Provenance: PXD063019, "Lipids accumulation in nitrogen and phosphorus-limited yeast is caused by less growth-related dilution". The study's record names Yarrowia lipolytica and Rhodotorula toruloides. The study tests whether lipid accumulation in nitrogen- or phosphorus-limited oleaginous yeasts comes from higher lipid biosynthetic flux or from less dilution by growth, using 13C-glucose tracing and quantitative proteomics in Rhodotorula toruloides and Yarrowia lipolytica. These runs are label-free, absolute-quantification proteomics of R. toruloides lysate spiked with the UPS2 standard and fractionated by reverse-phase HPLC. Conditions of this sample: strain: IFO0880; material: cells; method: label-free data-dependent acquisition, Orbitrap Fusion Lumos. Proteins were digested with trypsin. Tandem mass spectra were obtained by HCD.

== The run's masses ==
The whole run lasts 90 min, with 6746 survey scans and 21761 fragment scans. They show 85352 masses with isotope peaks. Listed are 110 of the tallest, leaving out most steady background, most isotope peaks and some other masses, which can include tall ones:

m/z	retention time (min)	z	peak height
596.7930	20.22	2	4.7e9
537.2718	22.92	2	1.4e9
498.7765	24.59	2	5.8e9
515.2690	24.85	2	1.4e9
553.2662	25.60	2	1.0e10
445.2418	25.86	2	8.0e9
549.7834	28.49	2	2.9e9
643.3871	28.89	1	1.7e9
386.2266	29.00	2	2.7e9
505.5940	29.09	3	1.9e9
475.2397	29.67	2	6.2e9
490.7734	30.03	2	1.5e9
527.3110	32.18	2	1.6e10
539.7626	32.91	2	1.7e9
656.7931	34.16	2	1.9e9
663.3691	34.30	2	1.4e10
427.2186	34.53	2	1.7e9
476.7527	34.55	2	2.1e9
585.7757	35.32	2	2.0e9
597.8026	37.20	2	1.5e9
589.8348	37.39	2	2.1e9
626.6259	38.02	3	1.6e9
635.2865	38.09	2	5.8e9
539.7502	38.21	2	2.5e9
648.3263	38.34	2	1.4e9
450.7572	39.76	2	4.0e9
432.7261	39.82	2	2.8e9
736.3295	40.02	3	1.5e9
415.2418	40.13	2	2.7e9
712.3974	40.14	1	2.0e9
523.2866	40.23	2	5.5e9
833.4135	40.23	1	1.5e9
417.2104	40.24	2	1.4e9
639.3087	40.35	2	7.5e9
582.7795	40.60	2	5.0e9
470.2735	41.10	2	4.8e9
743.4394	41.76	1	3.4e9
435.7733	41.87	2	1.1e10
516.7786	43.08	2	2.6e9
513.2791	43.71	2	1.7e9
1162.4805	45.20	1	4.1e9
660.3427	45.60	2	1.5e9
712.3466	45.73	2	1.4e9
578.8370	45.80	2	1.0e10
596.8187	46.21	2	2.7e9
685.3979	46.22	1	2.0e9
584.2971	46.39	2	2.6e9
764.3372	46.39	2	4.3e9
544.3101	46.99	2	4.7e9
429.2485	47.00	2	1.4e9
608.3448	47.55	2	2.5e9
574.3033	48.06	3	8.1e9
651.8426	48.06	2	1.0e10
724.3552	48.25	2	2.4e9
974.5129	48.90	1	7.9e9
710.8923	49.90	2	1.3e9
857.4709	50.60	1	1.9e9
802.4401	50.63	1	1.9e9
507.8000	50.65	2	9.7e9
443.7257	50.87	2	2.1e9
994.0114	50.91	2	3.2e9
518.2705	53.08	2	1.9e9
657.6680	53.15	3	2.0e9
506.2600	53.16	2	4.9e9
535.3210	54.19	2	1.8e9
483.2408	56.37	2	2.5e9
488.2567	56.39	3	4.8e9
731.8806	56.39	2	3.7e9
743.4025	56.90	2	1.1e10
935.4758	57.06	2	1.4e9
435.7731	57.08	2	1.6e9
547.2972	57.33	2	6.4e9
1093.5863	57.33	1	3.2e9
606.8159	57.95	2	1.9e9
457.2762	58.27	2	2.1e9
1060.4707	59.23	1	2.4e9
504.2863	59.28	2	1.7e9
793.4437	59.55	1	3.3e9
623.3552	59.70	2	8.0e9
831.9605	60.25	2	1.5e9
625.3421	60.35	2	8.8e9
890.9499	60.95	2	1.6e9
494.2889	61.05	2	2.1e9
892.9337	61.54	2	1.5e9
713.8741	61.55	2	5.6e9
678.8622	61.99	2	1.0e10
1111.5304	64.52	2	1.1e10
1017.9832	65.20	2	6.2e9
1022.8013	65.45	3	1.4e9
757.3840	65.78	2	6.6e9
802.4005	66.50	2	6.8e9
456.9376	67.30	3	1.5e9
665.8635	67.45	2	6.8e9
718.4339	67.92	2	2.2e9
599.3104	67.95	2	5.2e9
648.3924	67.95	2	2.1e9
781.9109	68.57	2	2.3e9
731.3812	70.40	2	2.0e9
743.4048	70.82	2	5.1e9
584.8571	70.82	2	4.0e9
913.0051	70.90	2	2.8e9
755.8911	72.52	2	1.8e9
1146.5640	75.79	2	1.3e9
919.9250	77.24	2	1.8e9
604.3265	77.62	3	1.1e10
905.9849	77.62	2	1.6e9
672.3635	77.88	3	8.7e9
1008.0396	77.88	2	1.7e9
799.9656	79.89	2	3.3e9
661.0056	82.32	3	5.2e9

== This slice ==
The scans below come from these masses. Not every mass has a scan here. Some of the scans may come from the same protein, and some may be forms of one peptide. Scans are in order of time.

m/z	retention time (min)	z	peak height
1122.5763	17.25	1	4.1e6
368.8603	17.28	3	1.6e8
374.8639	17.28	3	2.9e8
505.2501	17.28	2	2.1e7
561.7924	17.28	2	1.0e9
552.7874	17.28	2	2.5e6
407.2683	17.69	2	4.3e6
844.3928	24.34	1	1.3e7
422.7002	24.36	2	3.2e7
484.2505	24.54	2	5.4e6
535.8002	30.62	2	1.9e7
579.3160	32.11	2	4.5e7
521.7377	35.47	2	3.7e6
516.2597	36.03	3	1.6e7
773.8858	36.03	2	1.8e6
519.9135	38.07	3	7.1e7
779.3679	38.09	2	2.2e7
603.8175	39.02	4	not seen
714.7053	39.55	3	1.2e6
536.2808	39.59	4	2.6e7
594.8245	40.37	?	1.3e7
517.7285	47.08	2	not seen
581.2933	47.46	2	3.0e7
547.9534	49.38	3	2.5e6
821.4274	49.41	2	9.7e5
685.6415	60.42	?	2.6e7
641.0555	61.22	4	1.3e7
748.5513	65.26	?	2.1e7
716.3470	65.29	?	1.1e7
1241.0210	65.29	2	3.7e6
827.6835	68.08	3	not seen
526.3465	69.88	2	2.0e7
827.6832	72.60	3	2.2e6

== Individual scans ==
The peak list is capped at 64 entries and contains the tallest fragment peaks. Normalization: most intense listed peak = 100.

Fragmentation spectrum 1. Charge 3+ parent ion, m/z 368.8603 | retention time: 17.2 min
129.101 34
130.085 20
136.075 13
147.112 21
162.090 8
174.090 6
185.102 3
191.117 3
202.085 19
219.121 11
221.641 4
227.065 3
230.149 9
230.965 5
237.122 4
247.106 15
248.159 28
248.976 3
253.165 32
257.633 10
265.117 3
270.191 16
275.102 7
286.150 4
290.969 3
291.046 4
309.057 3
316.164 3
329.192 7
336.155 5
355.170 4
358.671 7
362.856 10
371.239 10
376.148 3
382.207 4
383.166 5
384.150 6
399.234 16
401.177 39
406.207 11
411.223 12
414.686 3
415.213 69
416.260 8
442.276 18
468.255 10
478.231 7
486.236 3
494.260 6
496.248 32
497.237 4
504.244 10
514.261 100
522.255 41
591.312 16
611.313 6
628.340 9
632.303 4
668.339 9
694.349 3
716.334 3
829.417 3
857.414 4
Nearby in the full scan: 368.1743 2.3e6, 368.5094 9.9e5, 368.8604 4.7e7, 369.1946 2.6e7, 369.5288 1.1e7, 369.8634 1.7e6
Labelled peaks: 129.101 (y1-H2O) | 130.085 (y1-NH3) | 136.075 (imm Y) | 147.112 (y1) | 191.117 (b3-H2O++) | 230.149 (y2-H2O) | 237.122 (int(YT-CO)) | 247.106 (int(T[-18.0106]Y)) | 248.159 (y2) | 253.165 (b2-NH3) | 257.633 (b4++) | 265.117 (int(YT)) | 270.191 (b2) | 286.150 (int(RE)) | 362.856 (parent-H2O+++) | 371.239 (a3) | 382.207 (b3-NH3) | 383.166 (int(RED-H2O)) | 399.234 (b3) | 401.177 (int(RED)) | 411.223 (y3) | 494.260 (y4) | 496.248 (y8++) | 497.237 (b4-NH3) | 514.261 (b4) | 591.312 (y5) | 611.313 (b5) | 694.349 (b6) | 829.417 (a7) | 857.414 (b7)
Peptide candidates:
- IREDPT[-18.0106]YTK	90%

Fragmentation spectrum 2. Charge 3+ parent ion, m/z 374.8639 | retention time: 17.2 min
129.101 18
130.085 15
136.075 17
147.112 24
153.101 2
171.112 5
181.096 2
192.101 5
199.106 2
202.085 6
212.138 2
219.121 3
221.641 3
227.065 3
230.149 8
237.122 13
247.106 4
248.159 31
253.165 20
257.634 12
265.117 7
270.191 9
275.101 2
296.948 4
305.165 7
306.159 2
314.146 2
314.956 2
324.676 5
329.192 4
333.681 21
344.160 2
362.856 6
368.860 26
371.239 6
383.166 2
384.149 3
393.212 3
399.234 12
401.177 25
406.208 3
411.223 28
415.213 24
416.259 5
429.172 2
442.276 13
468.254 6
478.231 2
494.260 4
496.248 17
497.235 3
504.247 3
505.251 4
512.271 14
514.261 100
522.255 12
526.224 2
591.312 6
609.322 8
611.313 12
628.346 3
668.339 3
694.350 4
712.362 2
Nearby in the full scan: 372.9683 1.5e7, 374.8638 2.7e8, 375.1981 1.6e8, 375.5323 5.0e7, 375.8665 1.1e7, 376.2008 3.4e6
Against scan 1, the neutral mass is about 18.01 Da heavier. Recurring here: scan 1's b2, b3, b4, b4++, b5, y1, y2 and y3. Shifted by that mass, divided by the ion's charge: that scan's b6 to 712.362, y4 to 512.271, y5 to 609.322, y8++ to 505.251.
Labelled peaks: 129.101 (y1-H2O) | 130.085 (y1-NH3) | 136.075 (imm Y) | 147.112 (y1) | 171.112 (int(PT-CO)) | 181.096 (int(PT-H2O)) | 199.106 (int(PT)) | 230.149 (y2-H2O) | 237.122 (int(TY-CO)) | 247.106 (int(TY-H2O)) | 248.159 (y2) | 253.165 (b2-NH3) | 257.634 (b4++) | 265.117 (int(TY)) | 270.191 (b2) | 305.165 (y5++) | 306.159 (b5++) | 368.860 (parent-H2O+++) | 371.239 (a3) | 383.166 (int(RED-H2O)) | 393.212 (y3-H2O) | 399.234 (b3) | 401.177 (int(RED)) | 411.223 (y3) | 494.260 (y4-H2O) | 496.248 (b4-H2O) | 497.235 (b4-NH3) | 505.251 (y8++) | 512.271 (y4) | 514.261 (b4) | 591.312 (y5-H2O) | 609.322 (y5) | 611.313 (b5) | 694.350 (b6-H2O) | 712.362 (b6)
Peptide candidates:
- IREDPTYTK	99%

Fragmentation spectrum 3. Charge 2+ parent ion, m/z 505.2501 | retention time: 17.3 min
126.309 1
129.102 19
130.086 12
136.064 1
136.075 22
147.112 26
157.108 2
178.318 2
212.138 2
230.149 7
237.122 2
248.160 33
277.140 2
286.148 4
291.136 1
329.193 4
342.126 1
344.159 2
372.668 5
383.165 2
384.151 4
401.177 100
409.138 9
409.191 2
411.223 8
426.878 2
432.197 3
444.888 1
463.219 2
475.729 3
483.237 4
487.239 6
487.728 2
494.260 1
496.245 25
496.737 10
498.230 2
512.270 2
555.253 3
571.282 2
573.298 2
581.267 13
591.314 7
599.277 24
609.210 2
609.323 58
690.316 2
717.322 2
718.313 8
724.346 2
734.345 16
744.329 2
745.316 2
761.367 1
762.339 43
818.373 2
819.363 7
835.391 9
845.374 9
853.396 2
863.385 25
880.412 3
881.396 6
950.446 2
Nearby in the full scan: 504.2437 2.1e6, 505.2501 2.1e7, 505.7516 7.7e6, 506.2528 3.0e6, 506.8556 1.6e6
Against scan 2, the neutral mass is about 113.08 Da lighter. The two peak together, so the shorter may have broken off the longer in the ion source. Recurring here: that scan's y1, y2, y3, y4 and y5. Shifted by that mass: scan 2's b3 to 286.148 (b2 here), b4 to 401.177 (b3 here), b5 to 498.230 (b4 here), b6 to 599.277 (b5 here).
Labelled peaks: 129.102 (y1-H2O) | 130.086 (y1-NH3) | 136.075 (imm Y) | 147.112 (y1) | 230.149 (y2-H2O) | 248.160 (y2) | 286.148 (b2) | 291.136 (b5-H2O++) | 342.126 (int(EDP)) | 372.668 (b6-H2O++) | 383.165 (b3-H2O) | 384.151 (b3-NH3) | 401.177 (b3) | 411.223 (y3) | 432.197 (b7++) | 463.219 (int(PTYT)) | 494.260 (y4-H2O) | 496.245 (parent-H2O++) | 496.737 (parent-NH3++) | 498.230 (b4) | 512.270 (y4) | 571.282 (a5) | 581.267 (b5-H2O) | 591.314 (y5-H2O) | 599.277 (b5) | 609.323 (y5) | 724.346 (y6) | 734.345 (a6) | 744.329 (b6-H2O) | 745.316 (b6-NH3) | 762.339 (b6) | 835.391 (a7) | 845.374 (b7-H2O) | 853.396 (y7) | 863.385 (b7)
Peptide candidates:
- REDPTYTK	99%

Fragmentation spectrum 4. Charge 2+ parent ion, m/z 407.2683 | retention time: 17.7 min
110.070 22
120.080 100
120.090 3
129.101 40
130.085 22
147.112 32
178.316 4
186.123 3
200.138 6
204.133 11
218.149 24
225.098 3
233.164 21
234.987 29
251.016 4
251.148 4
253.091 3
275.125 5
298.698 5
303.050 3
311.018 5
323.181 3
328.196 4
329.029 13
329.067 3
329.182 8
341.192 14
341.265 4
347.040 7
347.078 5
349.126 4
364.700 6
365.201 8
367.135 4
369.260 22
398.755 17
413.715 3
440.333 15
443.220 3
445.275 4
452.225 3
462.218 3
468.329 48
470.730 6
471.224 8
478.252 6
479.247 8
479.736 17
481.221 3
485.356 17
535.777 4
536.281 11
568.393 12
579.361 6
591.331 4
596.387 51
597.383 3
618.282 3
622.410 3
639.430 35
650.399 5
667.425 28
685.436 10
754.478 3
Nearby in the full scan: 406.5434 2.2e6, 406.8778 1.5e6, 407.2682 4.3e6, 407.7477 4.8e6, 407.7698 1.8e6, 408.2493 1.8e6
Labelled peaks: 129.101 (y1-H2O) | 130.085 (y1-NH3) | 147.112 (y1) | 200.138 (y2-H2O) | 218.149 (y2) | 298.698 (b5++) | 328.196 (y3-H2O) | 329.182 (y3-NH3) | 341.265 (a3) | 369.260 (b3) | 398.755 (parent-NH3++) | 440.333 (a4) | 445.275 (y4) | 468.329 (b4) | 568.393 (a5) | 579.361 (b5-NH3) | 596.387 (b5) | 639.430 (a6) | 650.399 (b6-NH3) | 667.425 (b6)
Peptide candidates:
- RLVVQAK	85%
- anything else	15%

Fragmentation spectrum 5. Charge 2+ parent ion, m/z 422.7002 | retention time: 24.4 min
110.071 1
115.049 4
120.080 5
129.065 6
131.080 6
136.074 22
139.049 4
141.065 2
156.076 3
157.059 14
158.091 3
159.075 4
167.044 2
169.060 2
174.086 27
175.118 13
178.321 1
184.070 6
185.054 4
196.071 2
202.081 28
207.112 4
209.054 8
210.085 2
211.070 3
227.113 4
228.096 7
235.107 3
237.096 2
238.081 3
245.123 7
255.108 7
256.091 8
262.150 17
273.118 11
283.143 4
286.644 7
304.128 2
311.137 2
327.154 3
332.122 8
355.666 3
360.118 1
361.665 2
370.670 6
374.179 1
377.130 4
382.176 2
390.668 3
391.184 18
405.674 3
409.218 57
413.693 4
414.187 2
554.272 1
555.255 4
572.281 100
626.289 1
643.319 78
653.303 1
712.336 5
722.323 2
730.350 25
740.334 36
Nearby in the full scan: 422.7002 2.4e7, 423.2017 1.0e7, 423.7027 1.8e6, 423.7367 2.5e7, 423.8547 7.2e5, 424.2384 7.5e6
Labelled peaks: 120.080 (imm F) | 131.080 (int(SA-CO)) | 136.074 (imm Y) | 141.065 (int(SA-H2O)) | 158.091 (y1-NH3) | 159.075 (int(SA)) | 174.086 (a2) | 175.118 (y1) | 184.070 (b2-H2O) | 185.054 (b2-NH3) | 202.081 (b2) | 207.112 (int(AY-CO)) | 235.107 (int(AY)) | 245.123 (a3) | 255.108 (b3-H2O) | 256.091 (b3-NH3) | 262.150 (y2) | 273.118 (b3) | 283.143 (int(YF-CO)) | 286.644 (y4++) | 311.137 (int(YF)) | 382.176 (int(AYF)) | 409.218 (y3) | 413.693 (parent-H2O++) | 414.187 (parent-NH3++) | 554.272 (y4-H2O) | 555.255 (y4-NH3) | 572.281 (y4) | 626.289 (y5-NH3) | 643.319 (y5) | 712.336 (y6-H2O) | 730.350 (y6)
Peptide candidates:
- NSAYFSR	99%

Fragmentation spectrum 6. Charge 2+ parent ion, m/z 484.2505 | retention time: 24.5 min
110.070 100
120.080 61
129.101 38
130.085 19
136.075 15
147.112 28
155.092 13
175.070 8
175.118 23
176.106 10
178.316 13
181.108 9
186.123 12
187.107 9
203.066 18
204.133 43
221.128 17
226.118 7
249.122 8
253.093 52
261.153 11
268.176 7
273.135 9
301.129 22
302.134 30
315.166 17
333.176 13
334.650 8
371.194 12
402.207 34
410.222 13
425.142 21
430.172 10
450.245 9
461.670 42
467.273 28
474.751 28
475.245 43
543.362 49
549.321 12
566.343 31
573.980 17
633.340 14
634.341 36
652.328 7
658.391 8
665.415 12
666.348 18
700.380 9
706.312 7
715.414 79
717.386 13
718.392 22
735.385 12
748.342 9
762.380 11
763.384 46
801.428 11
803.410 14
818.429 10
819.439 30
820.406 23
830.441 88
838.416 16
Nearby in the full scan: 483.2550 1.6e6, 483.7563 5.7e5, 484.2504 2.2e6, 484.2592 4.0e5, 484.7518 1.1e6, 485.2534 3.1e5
Labelled peaks: 110.070 (imm H) | 175.118 (y1) | 253.093 (b2) | 371.194 (int(N[+0.9840]GVV)) | 425.142 (b4) | 475.245 (parent-H2O++) | 543.362 (y5) | 658.391 (y6) | 715.414 (y7) | 830.441 (y8)
Peptide candidates:
- HDGN[+0.9840]GVVLR	99%

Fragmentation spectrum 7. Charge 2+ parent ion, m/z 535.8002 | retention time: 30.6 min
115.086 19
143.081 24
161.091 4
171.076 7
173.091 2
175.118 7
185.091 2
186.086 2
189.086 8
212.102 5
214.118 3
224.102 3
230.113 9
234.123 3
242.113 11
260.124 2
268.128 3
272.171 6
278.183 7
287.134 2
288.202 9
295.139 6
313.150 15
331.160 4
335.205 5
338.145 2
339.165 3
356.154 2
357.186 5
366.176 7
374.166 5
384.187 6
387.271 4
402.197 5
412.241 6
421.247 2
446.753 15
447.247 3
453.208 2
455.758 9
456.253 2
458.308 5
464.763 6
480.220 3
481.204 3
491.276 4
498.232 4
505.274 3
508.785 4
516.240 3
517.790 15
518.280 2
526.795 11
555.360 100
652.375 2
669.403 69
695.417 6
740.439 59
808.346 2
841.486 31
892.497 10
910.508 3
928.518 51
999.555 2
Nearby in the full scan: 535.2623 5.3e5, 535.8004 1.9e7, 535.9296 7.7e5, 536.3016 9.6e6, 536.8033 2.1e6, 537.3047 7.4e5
Labelled peaks: 115.086 (a2) | 143.081 (b2) | 161.091 (int(ST-CO)) | 171.076 (int(ST-H2O)) | 173.091 (int(TA)) | 175.118 (y1) | 186.086 (int(AN)) | 189.086 (int(ST)) | 212.102 (b3-H2O) | 230.113 (b3) | 242.113 (int(AST-H2O)) | 260.124 (int(AST)) | 278.183 (y5++) | 287.134 (int(TAN)) | 288.202 (y2) | 313.150 (b4-H2O) | 331.160 (b4) | 335.205 (y6++) | 374.166 (int(STAN)) | 384.187 (b5-H2O) | 387.271 (y3) | 402.197 (b5) | 412.241 (y8-H2O++) | 421.247 (y8++) | 455.758 (y9-H2O++) | 456.253 (y9-NH3++) | 458.308 (y4) | 464.763 (y9++) | 491.276 (y10-H2O++) | 498.232 (b6-H2O) | 516.240 (b6) | 526.795 (parent-H2O++) | 555.360 (y5) | 652.375 (y6-NH3) | 669.403 (y6) | 740.439 (y7) | 841.486 (y8) | 910.508 (y9-H2O) | 928.518 (y9) | 999.555 (y10)
Peptide candidates:
- AASTANPAVLR	99%

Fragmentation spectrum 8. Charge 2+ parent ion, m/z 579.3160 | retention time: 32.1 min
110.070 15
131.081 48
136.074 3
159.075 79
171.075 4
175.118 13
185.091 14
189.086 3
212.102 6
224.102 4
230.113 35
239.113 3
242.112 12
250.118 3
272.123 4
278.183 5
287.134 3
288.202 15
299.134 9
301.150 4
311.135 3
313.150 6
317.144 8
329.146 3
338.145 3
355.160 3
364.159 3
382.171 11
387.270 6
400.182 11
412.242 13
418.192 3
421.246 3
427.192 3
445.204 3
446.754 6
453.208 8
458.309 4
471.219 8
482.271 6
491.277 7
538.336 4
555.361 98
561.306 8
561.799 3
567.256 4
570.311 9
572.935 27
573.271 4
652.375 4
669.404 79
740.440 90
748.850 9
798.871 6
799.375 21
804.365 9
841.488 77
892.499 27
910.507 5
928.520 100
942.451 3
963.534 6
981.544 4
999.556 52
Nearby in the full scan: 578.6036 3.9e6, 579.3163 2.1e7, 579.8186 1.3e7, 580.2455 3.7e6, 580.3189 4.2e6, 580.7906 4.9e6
Against scan 7, this peptide measures about 87.03 Da heavier. Recurring here: scan 7's y4, y5, y6, y7, y8, y8++, y9 and y10. Moved by the same mass: scan 7's b2 to 230.113 (b3 here), b3 to 317.144 (b4 here), b4 to 418.192 (b5 here).
Labelled peaks: 131.081 (a2) | 159.075 (b2) | 171.075 (int(ST-H2O)) | 175.118 (y1) | 189.086 (int(ST)) | 212.102 (b3-H2O) | 230.113 (b3) | 287.134 (int(TAN)) | 288.202 (y2) | 299.134 (b4-H2O) | 317.144 (b4) | 387.270 (y3) | 400.182 (b5-H2O) | 412.242 (y8-H2O++) | 418.192 (b5) | 421.246 (y8++) | 458.309 (y4) | 471.219 (b6-H2O) | 491.277 (y10-H2O++) | 538.336 (y5-NH3) | 555.361 (y5) | 570.311 (parent-H2O++) | 652.375 (y6-NH3) | 669.404 (y6) | 740.440 (y7) | 841.488 (y8) | 910.507 (y9-H2O) | 928.520 (y9) | 981.544 (y10-H2O) | 999.556 (y10)
Peptide candidates:
- SAASTANPAVLR	99%

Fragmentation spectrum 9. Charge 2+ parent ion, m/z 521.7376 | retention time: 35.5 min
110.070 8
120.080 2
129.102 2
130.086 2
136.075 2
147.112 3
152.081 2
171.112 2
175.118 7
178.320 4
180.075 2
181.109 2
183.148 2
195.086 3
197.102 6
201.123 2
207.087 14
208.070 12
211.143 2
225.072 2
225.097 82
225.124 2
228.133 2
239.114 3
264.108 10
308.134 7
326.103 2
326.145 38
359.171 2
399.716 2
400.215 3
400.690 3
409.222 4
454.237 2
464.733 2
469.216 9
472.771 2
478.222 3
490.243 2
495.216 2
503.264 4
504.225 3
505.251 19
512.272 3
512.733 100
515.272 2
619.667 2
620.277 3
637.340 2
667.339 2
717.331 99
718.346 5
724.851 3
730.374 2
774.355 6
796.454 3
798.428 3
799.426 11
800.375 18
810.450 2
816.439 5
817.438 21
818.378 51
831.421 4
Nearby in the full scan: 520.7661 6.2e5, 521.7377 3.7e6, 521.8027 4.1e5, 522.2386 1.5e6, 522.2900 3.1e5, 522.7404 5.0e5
Labelled peaks: 110.070 (imm H) | 175.118 (y1) | 197.102 (a2) | 207.087 (b2-H2O) | 225.097 (b2) | 239.114 (int(HT)) | 308.134 (b3-H2O) | 326.145 (b3) | 359.171 (y6++) | 400.690 (y7-H2O++) | 469.216 (y8-H2O++) | 478.222 (y8++) | 505.251 (y4) | 512.733 (parent-H2O++) | 620.277 (y5) | 717.331 (y6) | 818.378 (y7)
Peptide candidates:
- SHTPDGSWR	99%

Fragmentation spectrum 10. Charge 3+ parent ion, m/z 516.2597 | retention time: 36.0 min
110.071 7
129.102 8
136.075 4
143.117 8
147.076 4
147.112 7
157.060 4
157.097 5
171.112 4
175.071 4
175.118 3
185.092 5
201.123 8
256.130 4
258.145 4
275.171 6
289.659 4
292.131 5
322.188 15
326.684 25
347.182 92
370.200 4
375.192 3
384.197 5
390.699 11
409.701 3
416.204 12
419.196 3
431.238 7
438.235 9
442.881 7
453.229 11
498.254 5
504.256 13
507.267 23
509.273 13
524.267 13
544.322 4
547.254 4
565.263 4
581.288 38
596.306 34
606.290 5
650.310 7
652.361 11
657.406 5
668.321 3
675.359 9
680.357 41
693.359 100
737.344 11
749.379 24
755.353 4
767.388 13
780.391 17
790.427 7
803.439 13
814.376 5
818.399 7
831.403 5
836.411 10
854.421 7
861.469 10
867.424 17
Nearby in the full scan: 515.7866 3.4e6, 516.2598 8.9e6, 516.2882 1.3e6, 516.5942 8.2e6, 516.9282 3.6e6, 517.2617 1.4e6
Labelled peaks: 110.071 (imm H) | 129.102 (y1-H2O) | 136.075 (imm Y) | 147.076 (int(SS-CO)) | 147.112 (y1) | 157.060 (int(SS-H2O)) | 157.097 (int(GV)) | 175.071 (int(SS)) | 185.092 (int(SP)) | 256.130 (int(PSA)) | 258.145 (y2-NH3) | 275.171 (y2) | 292.131 (int(YQ)) | 322.188 (b3) | 347.182 (y6++) | 375.192 (b8-H2O++) | 384.197 (b8++) | 390.699 (y7++) | 419.196 (int(PSAY)) | 438.235 (y3) | 453.229 (b4) | 509.273 (y4) | 524.267 (b5) | 547.254 (int(PSAYQ)) | 581.288 (b6) | 596.306 (y5) | 652.361 (a7) | 680.357 (b7) | 693.359 (y6) | 749.379 (b8-H2O) | 767.388 (b8) | 780.391 (y7) | 836.411 (b9-H2O) | 854.421 (b9) | 867.424 (y8)
Peptide candidates:
- ALHMAGVSSPSAYQK	99%

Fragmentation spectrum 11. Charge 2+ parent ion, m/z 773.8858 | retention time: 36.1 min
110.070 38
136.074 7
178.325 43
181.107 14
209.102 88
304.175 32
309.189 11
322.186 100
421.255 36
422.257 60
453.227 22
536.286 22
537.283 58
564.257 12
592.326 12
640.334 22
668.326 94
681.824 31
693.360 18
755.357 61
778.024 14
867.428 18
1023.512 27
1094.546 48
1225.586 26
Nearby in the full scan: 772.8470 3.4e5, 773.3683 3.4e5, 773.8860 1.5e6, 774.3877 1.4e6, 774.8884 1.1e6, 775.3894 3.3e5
The same neutral mass as scan 10, in a different charge state and at about the same time. Shared peaks include scan 10's b3, b4, y6 and y8.
Labelled peaks: 110.070 (imm H) | 136.074 (imm Y) | 304.175 (b3-H2O) | 322.186 (b3) | 453.227 (b4) | 681.824 (y13++) | 693.360 (y6) | 867.428 (y8) | 1023.512 (y10) | 1094.546 (y11) | 1225.586 (y12)
Peptide candidates:
- ALHMAGVSSPSAYQK	90%

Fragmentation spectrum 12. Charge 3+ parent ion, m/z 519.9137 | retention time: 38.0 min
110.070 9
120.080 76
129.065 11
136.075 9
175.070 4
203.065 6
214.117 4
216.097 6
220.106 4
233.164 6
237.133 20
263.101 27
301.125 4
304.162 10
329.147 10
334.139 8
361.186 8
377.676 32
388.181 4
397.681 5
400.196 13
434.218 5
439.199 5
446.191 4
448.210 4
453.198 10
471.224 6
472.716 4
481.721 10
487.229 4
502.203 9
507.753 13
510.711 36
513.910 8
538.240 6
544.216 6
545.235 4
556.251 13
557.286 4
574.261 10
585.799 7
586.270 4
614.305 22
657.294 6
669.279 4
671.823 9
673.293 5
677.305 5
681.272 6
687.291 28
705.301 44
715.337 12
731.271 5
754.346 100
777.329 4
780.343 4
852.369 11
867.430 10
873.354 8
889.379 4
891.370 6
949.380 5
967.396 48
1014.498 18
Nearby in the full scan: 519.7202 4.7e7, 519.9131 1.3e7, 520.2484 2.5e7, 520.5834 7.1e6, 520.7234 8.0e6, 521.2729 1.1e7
Labelled peaks: 110.070 (imm H) | 120.080 (imm F) | 129.065 (b2) | 175.070 (int(SD-CO)) | 203.065 (int(SD)) | 214.117 (int(GGV)) | 216.097 (b3) | 304.162 (y2) | 329.147 (y5++) | 361.186 (int(GGVF)) | 377.676 (y6++) | 434.218 (y7++) | 507.753 (y8++) | 513.910 (parent-H2O+++) | 557.286 (y9++) | 585.799 (y10++) | 614.305 (y11++) | 657.294 (y5) | 671.823 (y12++) | 673.293 (b8-H2O) | 715.337 (y13++) | 754.346 (y6) | 867.430 (y7) | 1014.498 (y8)
Peptide candidates:
- GASDGGVFIPHSEQ[+0.9840]R	98%

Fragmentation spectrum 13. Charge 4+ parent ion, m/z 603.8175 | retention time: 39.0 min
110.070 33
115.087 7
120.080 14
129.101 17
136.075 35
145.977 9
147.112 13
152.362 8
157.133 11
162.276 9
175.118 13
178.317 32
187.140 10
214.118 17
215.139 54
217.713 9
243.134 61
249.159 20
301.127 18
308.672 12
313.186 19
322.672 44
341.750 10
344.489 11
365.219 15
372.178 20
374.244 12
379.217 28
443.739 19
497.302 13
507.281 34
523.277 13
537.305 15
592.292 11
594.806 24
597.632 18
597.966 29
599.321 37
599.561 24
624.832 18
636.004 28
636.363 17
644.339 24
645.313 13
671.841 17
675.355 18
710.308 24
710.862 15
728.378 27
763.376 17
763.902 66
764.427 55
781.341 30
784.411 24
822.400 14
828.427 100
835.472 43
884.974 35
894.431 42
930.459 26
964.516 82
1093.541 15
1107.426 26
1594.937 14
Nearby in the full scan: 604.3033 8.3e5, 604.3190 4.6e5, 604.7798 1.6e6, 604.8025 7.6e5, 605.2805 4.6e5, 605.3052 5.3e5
Labelled peaks: 110.070 (imm H) | 175.118 (y1) | 322.672 (b5++) | 379.217 (b6++) | 443.739 (b7++) | 507.281 (b4) | 599.321 (parent-H2O++++) | 599.561 (parent-NH3++++) | 636.004 (y16+++) | 644.339 (b5) | 671.841 (y11++) | 728.378 (y12++) | 763.902 (y13++) | 828.427 (y14++) | 884.974 (y15++)
Peptide candidates:
- NRVHHIEALLSRPDVNEEQR	90%

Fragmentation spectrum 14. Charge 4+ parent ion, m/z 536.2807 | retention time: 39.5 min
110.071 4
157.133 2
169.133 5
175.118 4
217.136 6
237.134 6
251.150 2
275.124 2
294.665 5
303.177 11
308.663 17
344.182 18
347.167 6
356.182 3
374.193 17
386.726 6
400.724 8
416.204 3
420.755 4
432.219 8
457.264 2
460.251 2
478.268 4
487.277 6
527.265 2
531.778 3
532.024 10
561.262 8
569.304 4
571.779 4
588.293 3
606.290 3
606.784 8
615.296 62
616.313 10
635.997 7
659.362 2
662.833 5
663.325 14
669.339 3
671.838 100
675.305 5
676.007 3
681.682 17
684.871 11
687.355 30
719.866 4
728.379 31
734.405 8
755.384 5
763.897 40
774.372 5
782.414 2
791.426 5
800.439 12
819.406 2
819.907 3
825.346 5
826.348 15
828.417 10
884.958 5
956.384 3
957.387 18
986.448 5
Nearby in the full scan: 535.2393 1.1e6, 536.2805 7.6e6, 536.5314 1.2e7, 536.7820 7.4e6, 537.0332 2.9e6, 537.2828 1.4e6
Compared with scan 13, this peptide measures about 270.15 Da lighter. Shared peaks include scan 13's y1, y11++, y12++, y13++, y14++, y15++ and y16+++. Moved by the same mass, divided by the ion's charge: scan 13's b4 to 237.134 (b2 here), b5 to 374.193 (b3 here), b7++ to 308.663 (b5++ here).
Labelled peaks: 110.071 (imm H) | 175.118 (y1) | 237.134 (b2) | 251.150 (int(HI)) | 275.124 (int(HH)) | 303.177 (y2) | 308.663 (b5++) | 344.182 (b6++) | 356.182 (b3-H2O) | 374.193 (b3) | 400.724 (b7++) | 432.219 (y3) | 457.264 (b8++) | 487.277 (b4) | 531.778 (parent-H2O++++) | 532.024 (parent-NH3++++) | 561.262 (y4) | 571.779 (y9++) | 606.290 (y10-H2O++) | 606.784 (y10-NH3++) | 615.296 (y10++) | 616.313 (b5) | 635.997 (y16+++) | 659.362 (a6) | 662.833 (y11-H2O++) | 663.325 (y11-NH3++) | 669.339 (b6-H2O) | 671.838 (y11++) | 675.305 (y5) | 681.682 (y17+++) | 684.871 (b12++) | 687.355 (b6) | 719.866 (y12-NH3++) | 728.379 (y12++) | 734.405 (b13++) | 755.384 (y13-NH3++) | 763.897 (y13++) | 774.372 (y6) | 782.414 (b14-H2O++) | 791.426 (b14++) | 800.439 (b7) | 819.406 (y14-H2O++) | 819.907 (y14-NH3++) | 828.417 (y14++) | 884.958 (y15++) | 986.448 (y8)
Peptide candidates:
- VHHIEALLSRPDVNEEQR	99%

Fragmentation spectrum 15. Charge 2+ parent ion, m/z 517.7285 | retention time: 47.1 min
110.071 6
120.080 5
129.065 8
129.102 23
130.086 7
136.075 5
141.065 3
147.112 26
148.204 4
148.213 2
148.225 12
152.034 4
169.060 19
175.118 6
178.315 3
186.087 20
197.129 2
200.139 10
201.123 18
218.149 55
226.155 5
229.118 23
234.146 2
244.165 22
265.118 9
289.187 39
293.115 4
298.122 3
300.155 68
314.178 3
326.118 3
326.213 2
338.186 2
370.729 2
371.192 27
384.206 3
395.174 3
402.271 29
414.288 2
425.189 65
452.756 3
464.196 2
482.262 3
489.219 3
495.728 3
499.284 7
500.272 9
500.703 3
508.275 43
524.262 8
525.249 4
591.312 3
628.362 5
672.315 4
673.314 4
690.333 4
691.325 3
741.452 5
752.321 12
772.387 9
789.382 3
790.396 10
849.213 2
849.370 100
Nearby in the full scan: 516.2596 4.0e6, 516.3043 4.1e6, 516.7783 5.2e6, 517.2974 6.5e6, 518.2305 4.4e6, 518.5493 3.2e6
Labelled peaks: 136.075 (imm Y) | 169.060 (b2-NH3) | 175.118 (y1) | 186.087 (b2) | 338.186 (y2) | 425.189 (y5++) | 489.219 (y6++) | 524.262 (y3) | 752.321 (y4) | 849.370 (y5)
Peptide candidates:
- GQPC[+125.0477]WYR	99%

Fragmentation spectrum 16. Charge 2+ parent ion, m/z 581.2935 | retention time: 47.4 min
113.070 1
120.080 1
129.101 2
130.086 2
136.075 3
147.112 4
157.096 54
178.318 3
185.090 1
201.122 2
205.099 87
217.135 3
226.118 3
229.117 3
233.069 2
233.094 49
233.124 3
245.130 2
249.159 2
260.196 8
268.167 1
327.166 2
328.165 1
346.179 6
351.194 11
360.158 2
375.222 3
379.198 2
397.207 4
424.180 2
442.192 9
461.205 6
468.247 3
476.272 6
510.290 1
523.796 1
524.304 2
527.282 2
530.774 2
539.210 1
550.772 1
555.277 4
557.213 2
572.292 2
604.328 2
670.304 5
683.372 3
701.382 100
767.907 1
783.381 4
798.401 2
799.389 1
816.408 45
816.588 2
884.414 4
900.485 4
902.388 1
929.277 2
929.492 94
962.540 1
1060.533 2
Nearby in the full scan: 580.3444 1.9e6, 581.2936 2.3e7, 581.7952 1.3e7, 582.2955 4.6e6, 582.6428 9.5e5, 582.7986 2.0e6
Labelled peaks: 129.101 (y1-H2O) | 130.086 (y1-NH3) | 147.112 (y1) | 201.122 (int(LD-CO)) | 205.099 (a2) | 217.135 (int(ML-CO)) | 226.118 (int(PQ)) | 229.117 (int(LD)) | 233.094 (b2) | 245.130 (int(ML)) | 260.196 (y2) | 327.166 (int(PQT)) | 328.165 (b3-H2O) | 346.179 (b3) | 351.194 (y6++) | 360.158 (int(MLD)) | 375.222 (y3) | 442.192 (int(DPQT)) | 461.205 (b4) | 476.272 (y4) | 530.774 (y9++) | 555.277 (int(PQTDL)) | 572.292 (parent-H2O++) | 604.328 (y5) | 683.372 (y6-H2O) | 701.382 (y6) | 798.401 (y7-H2O) | 799.389 (y7-NH3) | 816.408 (y7) | 902.388 (b8) | 929.492 (y8) | 1060.533 (y9)
Peptide candidates:
- TMLDPQTDLK	99%

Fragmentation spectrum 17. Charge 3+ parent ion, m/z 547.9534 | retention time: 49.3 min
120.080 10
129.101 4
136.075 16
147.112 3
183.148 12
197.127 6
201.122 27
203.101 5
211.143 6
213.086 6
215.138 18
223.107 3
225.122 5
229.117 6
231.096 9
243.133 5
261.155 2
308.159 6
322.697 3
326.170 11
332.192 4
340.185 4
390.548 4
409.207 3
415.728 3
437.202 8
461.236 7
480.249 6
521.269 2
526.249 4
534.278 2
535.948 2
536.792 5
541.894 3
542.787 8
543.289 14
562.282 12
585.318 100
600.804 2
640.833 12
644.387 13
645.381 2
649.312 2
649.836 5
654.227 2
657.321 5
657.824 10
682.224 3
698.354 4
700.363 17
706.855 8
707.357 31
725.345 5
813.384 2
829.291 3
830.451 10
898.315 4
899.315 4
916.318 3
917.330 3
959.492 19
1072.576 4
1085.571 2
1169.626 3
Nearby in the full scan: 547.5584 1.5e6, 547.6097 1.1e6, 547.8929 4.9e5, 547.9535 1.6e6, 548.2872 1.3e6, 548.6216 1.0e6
Labelled peaks: 120.080 (imm F) | 129.101 (y1-H2O) | 147.112 (y1) | 183.148 (int(PI-CO)) | 203.101 (int(TE-CO)) | 211.143 (int(PI)) | 213.086 (int(TE-H2O)) | 215.138 (a2) | 225.122 (b2-H2O) | 231.096 (int(TE)) | 243.133 (b2) | 322.697 (y5++) | 326.170 (b3-H2O) | 340.185 (int(EPI)) | 415.728 (y7++) | 480.249 (y8++) | 526.249 (int(PIEGE)) | 536.792 (y9++) | 585.318 (y10++) | 640.833 (y11-H2O++) | 644.387 (y5) | 649.836 (y11++) | 700.363 (y12++) | 830.451 (y7) | 959.492 (y8) | 1072.576 (y9) | 1169.626 (y10)
Peptide candidates:
- ELTEPIEGEPRPFK	99%

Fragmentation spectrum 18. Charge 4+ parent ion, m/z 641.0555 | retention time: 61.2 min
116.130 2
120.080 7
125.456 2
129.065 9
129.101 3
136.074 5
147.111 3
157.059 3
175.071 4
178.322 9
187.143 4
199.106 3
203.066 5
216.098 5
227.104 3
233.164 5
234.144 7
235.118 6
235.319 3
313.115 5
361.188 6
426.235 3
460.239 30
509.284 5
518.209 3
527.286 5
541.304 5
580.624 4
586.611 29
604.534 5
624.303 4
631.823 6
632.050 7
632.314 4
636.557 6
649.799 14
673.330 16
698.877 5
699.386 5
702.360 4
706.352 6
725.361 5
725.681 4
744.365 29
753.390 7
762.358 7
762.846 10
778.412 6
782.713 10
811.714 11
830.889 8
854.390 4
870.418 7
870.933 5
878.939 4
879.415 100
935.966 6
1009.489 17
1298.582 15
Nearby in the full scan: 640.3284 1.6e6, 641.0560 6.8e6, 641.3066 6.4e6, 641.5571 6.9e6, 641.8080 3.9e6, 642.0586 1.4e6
Against scan 12, the neutral mass is about 1003.47 Da heavier. Recurring here: that scan's b2 and b3. Shifted by that mass, divided by the ion's charge: that scan's y5++ to 830.889 (y14++ here), y6++ to 879.415 (y15++ here), y7++ to 935.966 (y16++ here), y8++ to 1009.489 (y17++ here).
Labelled peaks: 120.080 (imm F) | 129.065 (b2) | 129.101 (y1-H2O) | 147.111 (y1) | 175.071 (int(SD-CO)) | 199.106 (int(PE-CO)) | 203.066 (int(SD)) | 216.098 (b3) | 227.104 (int(PE)) | 234.144 (y2) | 235.118 (int(PH)) | 313.115 (b4-H2O) | 361.188 (int(GGVF)) | 460.239 (y4) | 586.611 (y15+++) | 624.303 (y16+++) | 636.557 (parent-H2O++++) | 673.330 (y17+++) | 706.352 (y18+++) | 725.361 (y19+++) | 744.365 (y20+++) | 762.358 (y13++) | 782.713 (y21+++) | 811.714 (y22+++) | 830.889 (y14++) | 870.418 (y15-H2O++) | 879.415 (y15++) | 935.966 (y16++) | 1009.489 (y17++)
Peptide candidates:
- GASDGGVFIPHSEQRFPGFDPESK	99%

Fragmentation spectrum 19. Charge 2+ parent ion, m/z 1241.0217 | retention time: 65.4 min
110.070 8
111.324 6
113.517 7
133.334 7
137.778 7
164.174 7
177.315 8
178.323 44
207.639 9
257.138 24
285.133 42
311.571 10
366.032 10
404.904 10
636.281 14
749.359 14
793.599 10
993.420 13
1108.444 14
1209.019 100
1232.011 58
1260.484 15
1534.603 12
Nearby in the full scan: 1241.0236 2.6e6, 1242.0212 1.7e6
Labelled peaks: 110.070 (imm H) | 257.138 (a2) | 285.133 (b2) | 636.281 (b5) | 749.359 (b6) | 993.420 (b8) | 1108.444 (b9) | 1209.019 (parent-CH4SO++) | 1232.011 (parent-H2O++) | 1260.484 (y10)
Peptide candidates:
- HFSTYLEDDISSEDIEDM[+15.9949]YR	90%

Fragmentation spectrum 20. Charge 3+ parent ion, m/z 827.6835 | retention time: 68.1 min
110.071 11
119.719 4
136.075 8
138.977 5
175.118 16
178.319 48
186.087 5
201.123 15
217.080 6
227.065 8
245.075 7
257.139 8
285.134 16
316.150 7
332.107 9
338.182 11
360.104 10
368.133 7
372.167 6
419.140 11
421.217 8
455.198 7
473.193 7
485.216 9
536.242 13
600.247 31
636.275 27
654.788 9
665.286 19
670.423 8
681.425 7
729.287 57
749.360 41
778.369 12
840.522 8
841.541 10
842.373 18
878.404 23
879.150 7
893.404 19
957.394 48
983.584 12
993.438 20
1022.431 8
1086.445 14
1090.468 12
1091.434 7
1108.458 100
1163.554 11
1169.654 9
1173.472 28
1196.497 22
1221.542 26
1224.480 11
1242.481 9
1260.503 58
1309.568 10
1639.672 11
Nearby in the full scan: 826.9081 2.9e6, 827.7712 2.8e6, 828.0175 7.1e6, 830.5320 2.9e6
The same neutral mass as scan 19, in a different charge state, but 3 min later. Recurring here: scan 19's b2, b5, b6, b8, b9 and y10.
Labelled peaks: 110.071 (imm H) | 136.075 (imm Y) | 175.118 (y1) | 201.123 (int(IS)) | 217.080 (int(SE)) | 227.065 (int(ED-H2O)) | 245.075 (int(ED)) | 257.139 (a2) | 285.134 (b2) | 316.150 (int(DIS)) | 332.107 (int(SED)) | 338.182 (y2) | 360.104 (int(EDD)) | 372.167 (b3) | 419.140 (int(SSED)) | 421.217 (y3-CH4SO) | 455.198 (b4-H2O) | 485.216 (y3) | 536.242 (y4-CH4SO) | 600.247 (y4) | 636.275 (b5) | 654.788 (b11++) | 665.286 (y5-CH4SO) | 729.287 (y5) | 749.360 (b6) | 778.369 (y6-CH4SO) | 842.373 (y6) | 878.404 (b7) | 893.404 (y7-CH4SO) | 957.394 (y7) | 993.438 (b8) | 1086.445 (y8) | 1108.458 (b9) | 1173.472 (y9) | 1221.542 (b10) | 1242.481 (y10-H2O) | 1260.503 (y10) | 1639.672 (b14)
Peptide candidates:
- HFSTYLEDDISSEDIEDM[+15.9949]YR	99%

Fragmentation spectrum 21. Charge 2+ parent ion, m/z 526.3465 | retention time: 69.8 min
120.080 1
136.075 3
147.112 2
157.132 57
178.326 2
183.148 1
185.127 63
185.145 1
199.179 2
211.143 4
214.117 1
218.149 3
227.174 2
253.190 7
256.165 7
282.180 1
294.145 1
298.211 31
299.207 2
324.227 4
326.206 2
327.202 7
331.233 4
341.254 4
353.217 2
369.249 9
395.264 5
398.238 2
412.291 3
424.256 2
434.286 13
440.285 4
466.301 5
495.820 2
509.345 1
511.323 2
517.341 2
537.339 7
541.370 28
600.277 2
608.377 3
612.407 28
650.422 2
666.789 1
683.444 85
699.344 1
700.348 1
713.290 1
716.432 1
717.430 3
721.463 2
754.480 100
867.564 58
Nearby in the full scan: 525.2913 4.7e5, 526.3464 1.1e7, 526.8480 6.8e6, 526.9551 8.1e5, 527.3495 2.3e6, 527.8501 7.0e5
Labelled peaks: 147.112 (y1) | 157.132 (a2) | 183.148 (int(PL-CO)) | 185.127 (b2) | 199.179 (int(LL-CO)) | 211.143 (int(PL)) | 214.117 (int(AAA)) | 218.149 (y2) | 227.174 (int(LL)) | 256.165 (int(LAA)) | 282.180 (int(APL)) | 298.211 (b3) | 324.227 (int(PLL)) | 327.202 (int(LAAA)) | 331.233 (y3) | 341.254 (a4) | 353.217 (int(AAPL)) | 369.249 (b4) | 395.264 (int(APLL)) | 412.291 (a5) | 434.286 (y9++) | 440.285 (b5) | 511.323 (b6) | 517.341 (parent-H2O++) | 541.370 (y5) | 608.377 (b7) | 612.407 (y6) | 683.444 (y7) | 721.463 (b8) | 754.480 (y8) | 867.564 (y9)
Peptide candidates:
- ALLAAAPLLAK	99%

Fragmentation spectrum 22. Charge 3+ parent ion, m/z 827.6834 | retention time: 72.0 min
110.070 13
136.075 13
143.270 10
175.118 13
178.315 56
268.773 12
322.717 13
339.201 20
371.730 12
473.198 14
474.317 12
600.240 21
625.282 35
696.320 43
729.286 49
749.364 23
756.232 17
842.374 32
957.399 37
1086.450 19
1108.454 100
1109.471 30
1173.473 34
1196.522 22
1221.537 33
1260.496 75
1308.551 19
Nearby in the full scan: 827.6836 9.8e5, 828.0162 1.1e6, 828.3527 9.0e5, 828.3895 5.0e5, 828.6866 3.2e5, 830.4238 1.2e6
The same precursor as scan 20, but 4 min later. Recurring here: that scan's y1, y4, y5, y6, y7, y8, y9 and y10.
Labelled peaks: 110.070 (imm H) | 136.075 (imm Y) | 175.118 (y1) | 600.240 (y4) | 729.286 (y5) | 749.364 (b6) | 842.374 (y6) | 957.399 (y7) | 1086.450 (y8) | 1108.454 (b9) | 1109.471 (y9-CH4SO) | 1173.473 (y9) | 1221.537 (b10) | 1260.496 (y10) | 1308.551 (b11)
Peptide candidates:
- HFSTYLEDDISSEDIEDM[+15.9949]YR	99%

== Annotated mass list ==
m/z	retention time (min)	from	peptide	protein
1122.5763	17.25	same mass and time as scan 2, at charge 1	IREDPTYTK	Large ribosomal subunit protein uL18 C-terminal eukaryotes domain-containing protein (A0A2T0AC36)
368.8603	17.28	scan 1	IREDPT[-18.0106]YTK	Large ribosomal subunit protein uL18 C-terminal eukaryotes domain-containing protein (A0A2T0AC36)
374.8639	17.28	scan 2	IREDPTYTK	Large ribosomal subunit protein uL18 C-terminal eukaryotes domain-containing protein (A0A2T0AC36)
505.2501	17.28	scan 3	REDPTYTK	Large ribosomal subunit protein uL18 C-terminal eukaryotes domain-containing protein (A0A2T0AC36)
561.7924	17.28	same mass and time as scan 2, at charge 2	IREDPTYTK	Large ribosomal subunit protein uL18 C-terminal eukaryotes domain-containing protein (A0A2T0AC36)
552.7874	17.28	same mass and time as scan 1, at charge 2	IREDPT[-18.0106]YTK	Large ribosomal subunit protein uL18 C-terminal eukaryotes domain-containing protein (A0A2T0AC36)
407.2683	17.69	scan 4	RLVVQAK	Large ribosomal subunit protein uL18 C-terminal eukaryotes domain-containing protein (A0A2T0AC36)
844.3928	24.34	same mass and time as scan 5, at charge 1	NSAYFSR	Large ribosomal subunit protein uL18 C-terminal eukaryotes domain-containing protein (A0A2T0AC36)
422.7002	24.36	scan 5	NSAYFSR	Large ribosomal subunit protein uL18 C-terminal eukaryotes domain-containing protein (A0A2T0AC36)
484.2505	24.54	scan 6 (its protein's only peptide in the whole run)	HDGN[+0.9840]GVVLR	BY PROTMAP: gi|647396290|emb|CDR38323.1| RHTO0S03e08240g1_1 [Rhodosporidium toruloides] (A0A0K3CBZ3) (rests on one peptide)
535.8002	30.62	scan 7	AASTANPAVLR	Defective in cullin neddylation protein (A0A0K3CPU2)
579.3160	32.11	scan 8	SAASTANPAVLR	Defective in cullin neddylation protein (A0A0K3CPU2)
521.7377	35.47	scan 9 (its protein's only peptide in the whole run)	SHTPDGSWR	WD40-repeat-containing domain protein (A0A2T0ABP8) (rests on one peptide)
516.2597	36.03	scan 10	ALHMAGVSSPSAYQK	(2E,6E)-farnesyl diphosphate synthase (A0A0K3CBF5)
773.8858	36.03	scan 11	ALHMAGVSSPSAYQK	(2E,6E)-farnesyl diphosphate synthase (A0A0K3CBF5)
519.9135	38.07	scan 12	GASDGGVFIPHSEQ[+0.9840]R	Large ribosomal subunit protein uL18 C-terminal eukaryotes domain-containing protein (A0A2T0AC36)
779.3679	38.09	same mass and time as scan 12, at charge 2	GASDGGVFIPHSEQ[+0.9840]R	Large ribosomal subunit protein uL18 C-terminal eukaryotes domain-containing protein (A0A2T0AC36)
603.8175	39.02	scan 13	NRVHHIEALLSRPDVNEEQR	TBP-associated factor 12 (A0A0K3CNB7)
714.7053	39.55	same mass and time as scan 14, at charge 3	VHHIEALLSRPDVNEEQR	TBP-associated factor 12 (A0A0K3CNB7)
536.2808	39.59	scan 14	VHHIEALLSRPDVNEEQR	TBP-associated factor 12 (A0A0K3CNB7)
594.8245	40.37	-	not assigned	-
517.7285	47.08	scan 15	GQPC[+125.0477]WYR	(2E,6E)-farnesyl diphosphate synthase (A0A0K3CBF5)
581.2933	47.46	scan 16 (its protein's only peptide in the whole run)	TMLDPQTDLK	Cohesin-associated protein Pds5 (A0A2T0A261) (rests on one peptide)
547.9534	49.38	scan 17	ELTEPIEGEPRPFK	Large ribosomal subunit protein uL18 C-terminal eukaryotes domain-containing protein (A0A2T0AC36)
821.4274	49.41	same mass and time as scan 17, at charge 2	ELTEPIEGEPRPFK	Large ribosomal subunit protein uL18 C-terminal eukaryotes domain-containing protein (A0A2T0AC36)
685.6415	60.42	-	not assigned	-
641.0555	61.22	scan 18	GASDGGVFIPHSEQRFPGFDPESK	Large ribosomal subunit protein uL18 C-terminal eukaryotes domain-containing protein (A0A2T0AC36)
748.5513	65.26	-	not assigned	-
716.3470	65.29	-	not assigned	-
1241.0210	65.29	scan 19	HFSTYLEDDISSEDIEDM[+15.9949]YR	Large ribosomal subunit protein uL18 C-terminal eukaryotes domain-containing protein (A0A2T0AC36)
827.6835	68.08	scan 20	HFSTYLEDDISSEDIEDM[+15.9949]YR	Large ribosomal subunit protein uL18 C-terminal eukaryotes domain-containing protein (A0A2T0AC36)
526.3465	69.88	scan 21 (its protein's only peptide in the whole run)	ALLAAAPLLAK	TRM5 (rests on one peptide)
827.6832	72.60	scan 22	HFSTYLEDDISSEDIEDM[+15.9949]YR	Large ribosomal subunit protein uL18 C-terminal eukaryotes domain-containing protein (A0A2T0AC36)

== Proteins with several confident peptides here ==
- Scans 1, 2, 3, 4, 5, 12, 17, 18, 19, 20 and 22: 8 peptides of Large ribosomal subunit protein uL18 C-terminal eukaryotes domain-containing protein (AAT19DRAFT_13610, A0A2T0AC36). These scans cover residues 29-35, 55-61, 150-163, 185-208, 242-261 and 267-275 of its 317 residues.
- Scans 7 and 8: 2 peptides of Defective in cullin neddylation protein (FGENESH: predicted gene_13.166, A0A0K3CPU2). These scans cover residues 74-85 of its 280 residues.
- Scans 10, 11 and 15: 2 peptides of (2E,6E)-farnesyl diphosphate synthase (FGENESH: predicted gene_3.177, A0A0K3CBF5). These scans cover residues 106-112 and 205-219 of its 350 residues.
- Scans 13 and 14: 2 peptides of TBP-associated factor 12 (FGENESH: predicted gene_11.317, A0A0K3CNB7). These scans cover residues 235-254 of its 664 residues.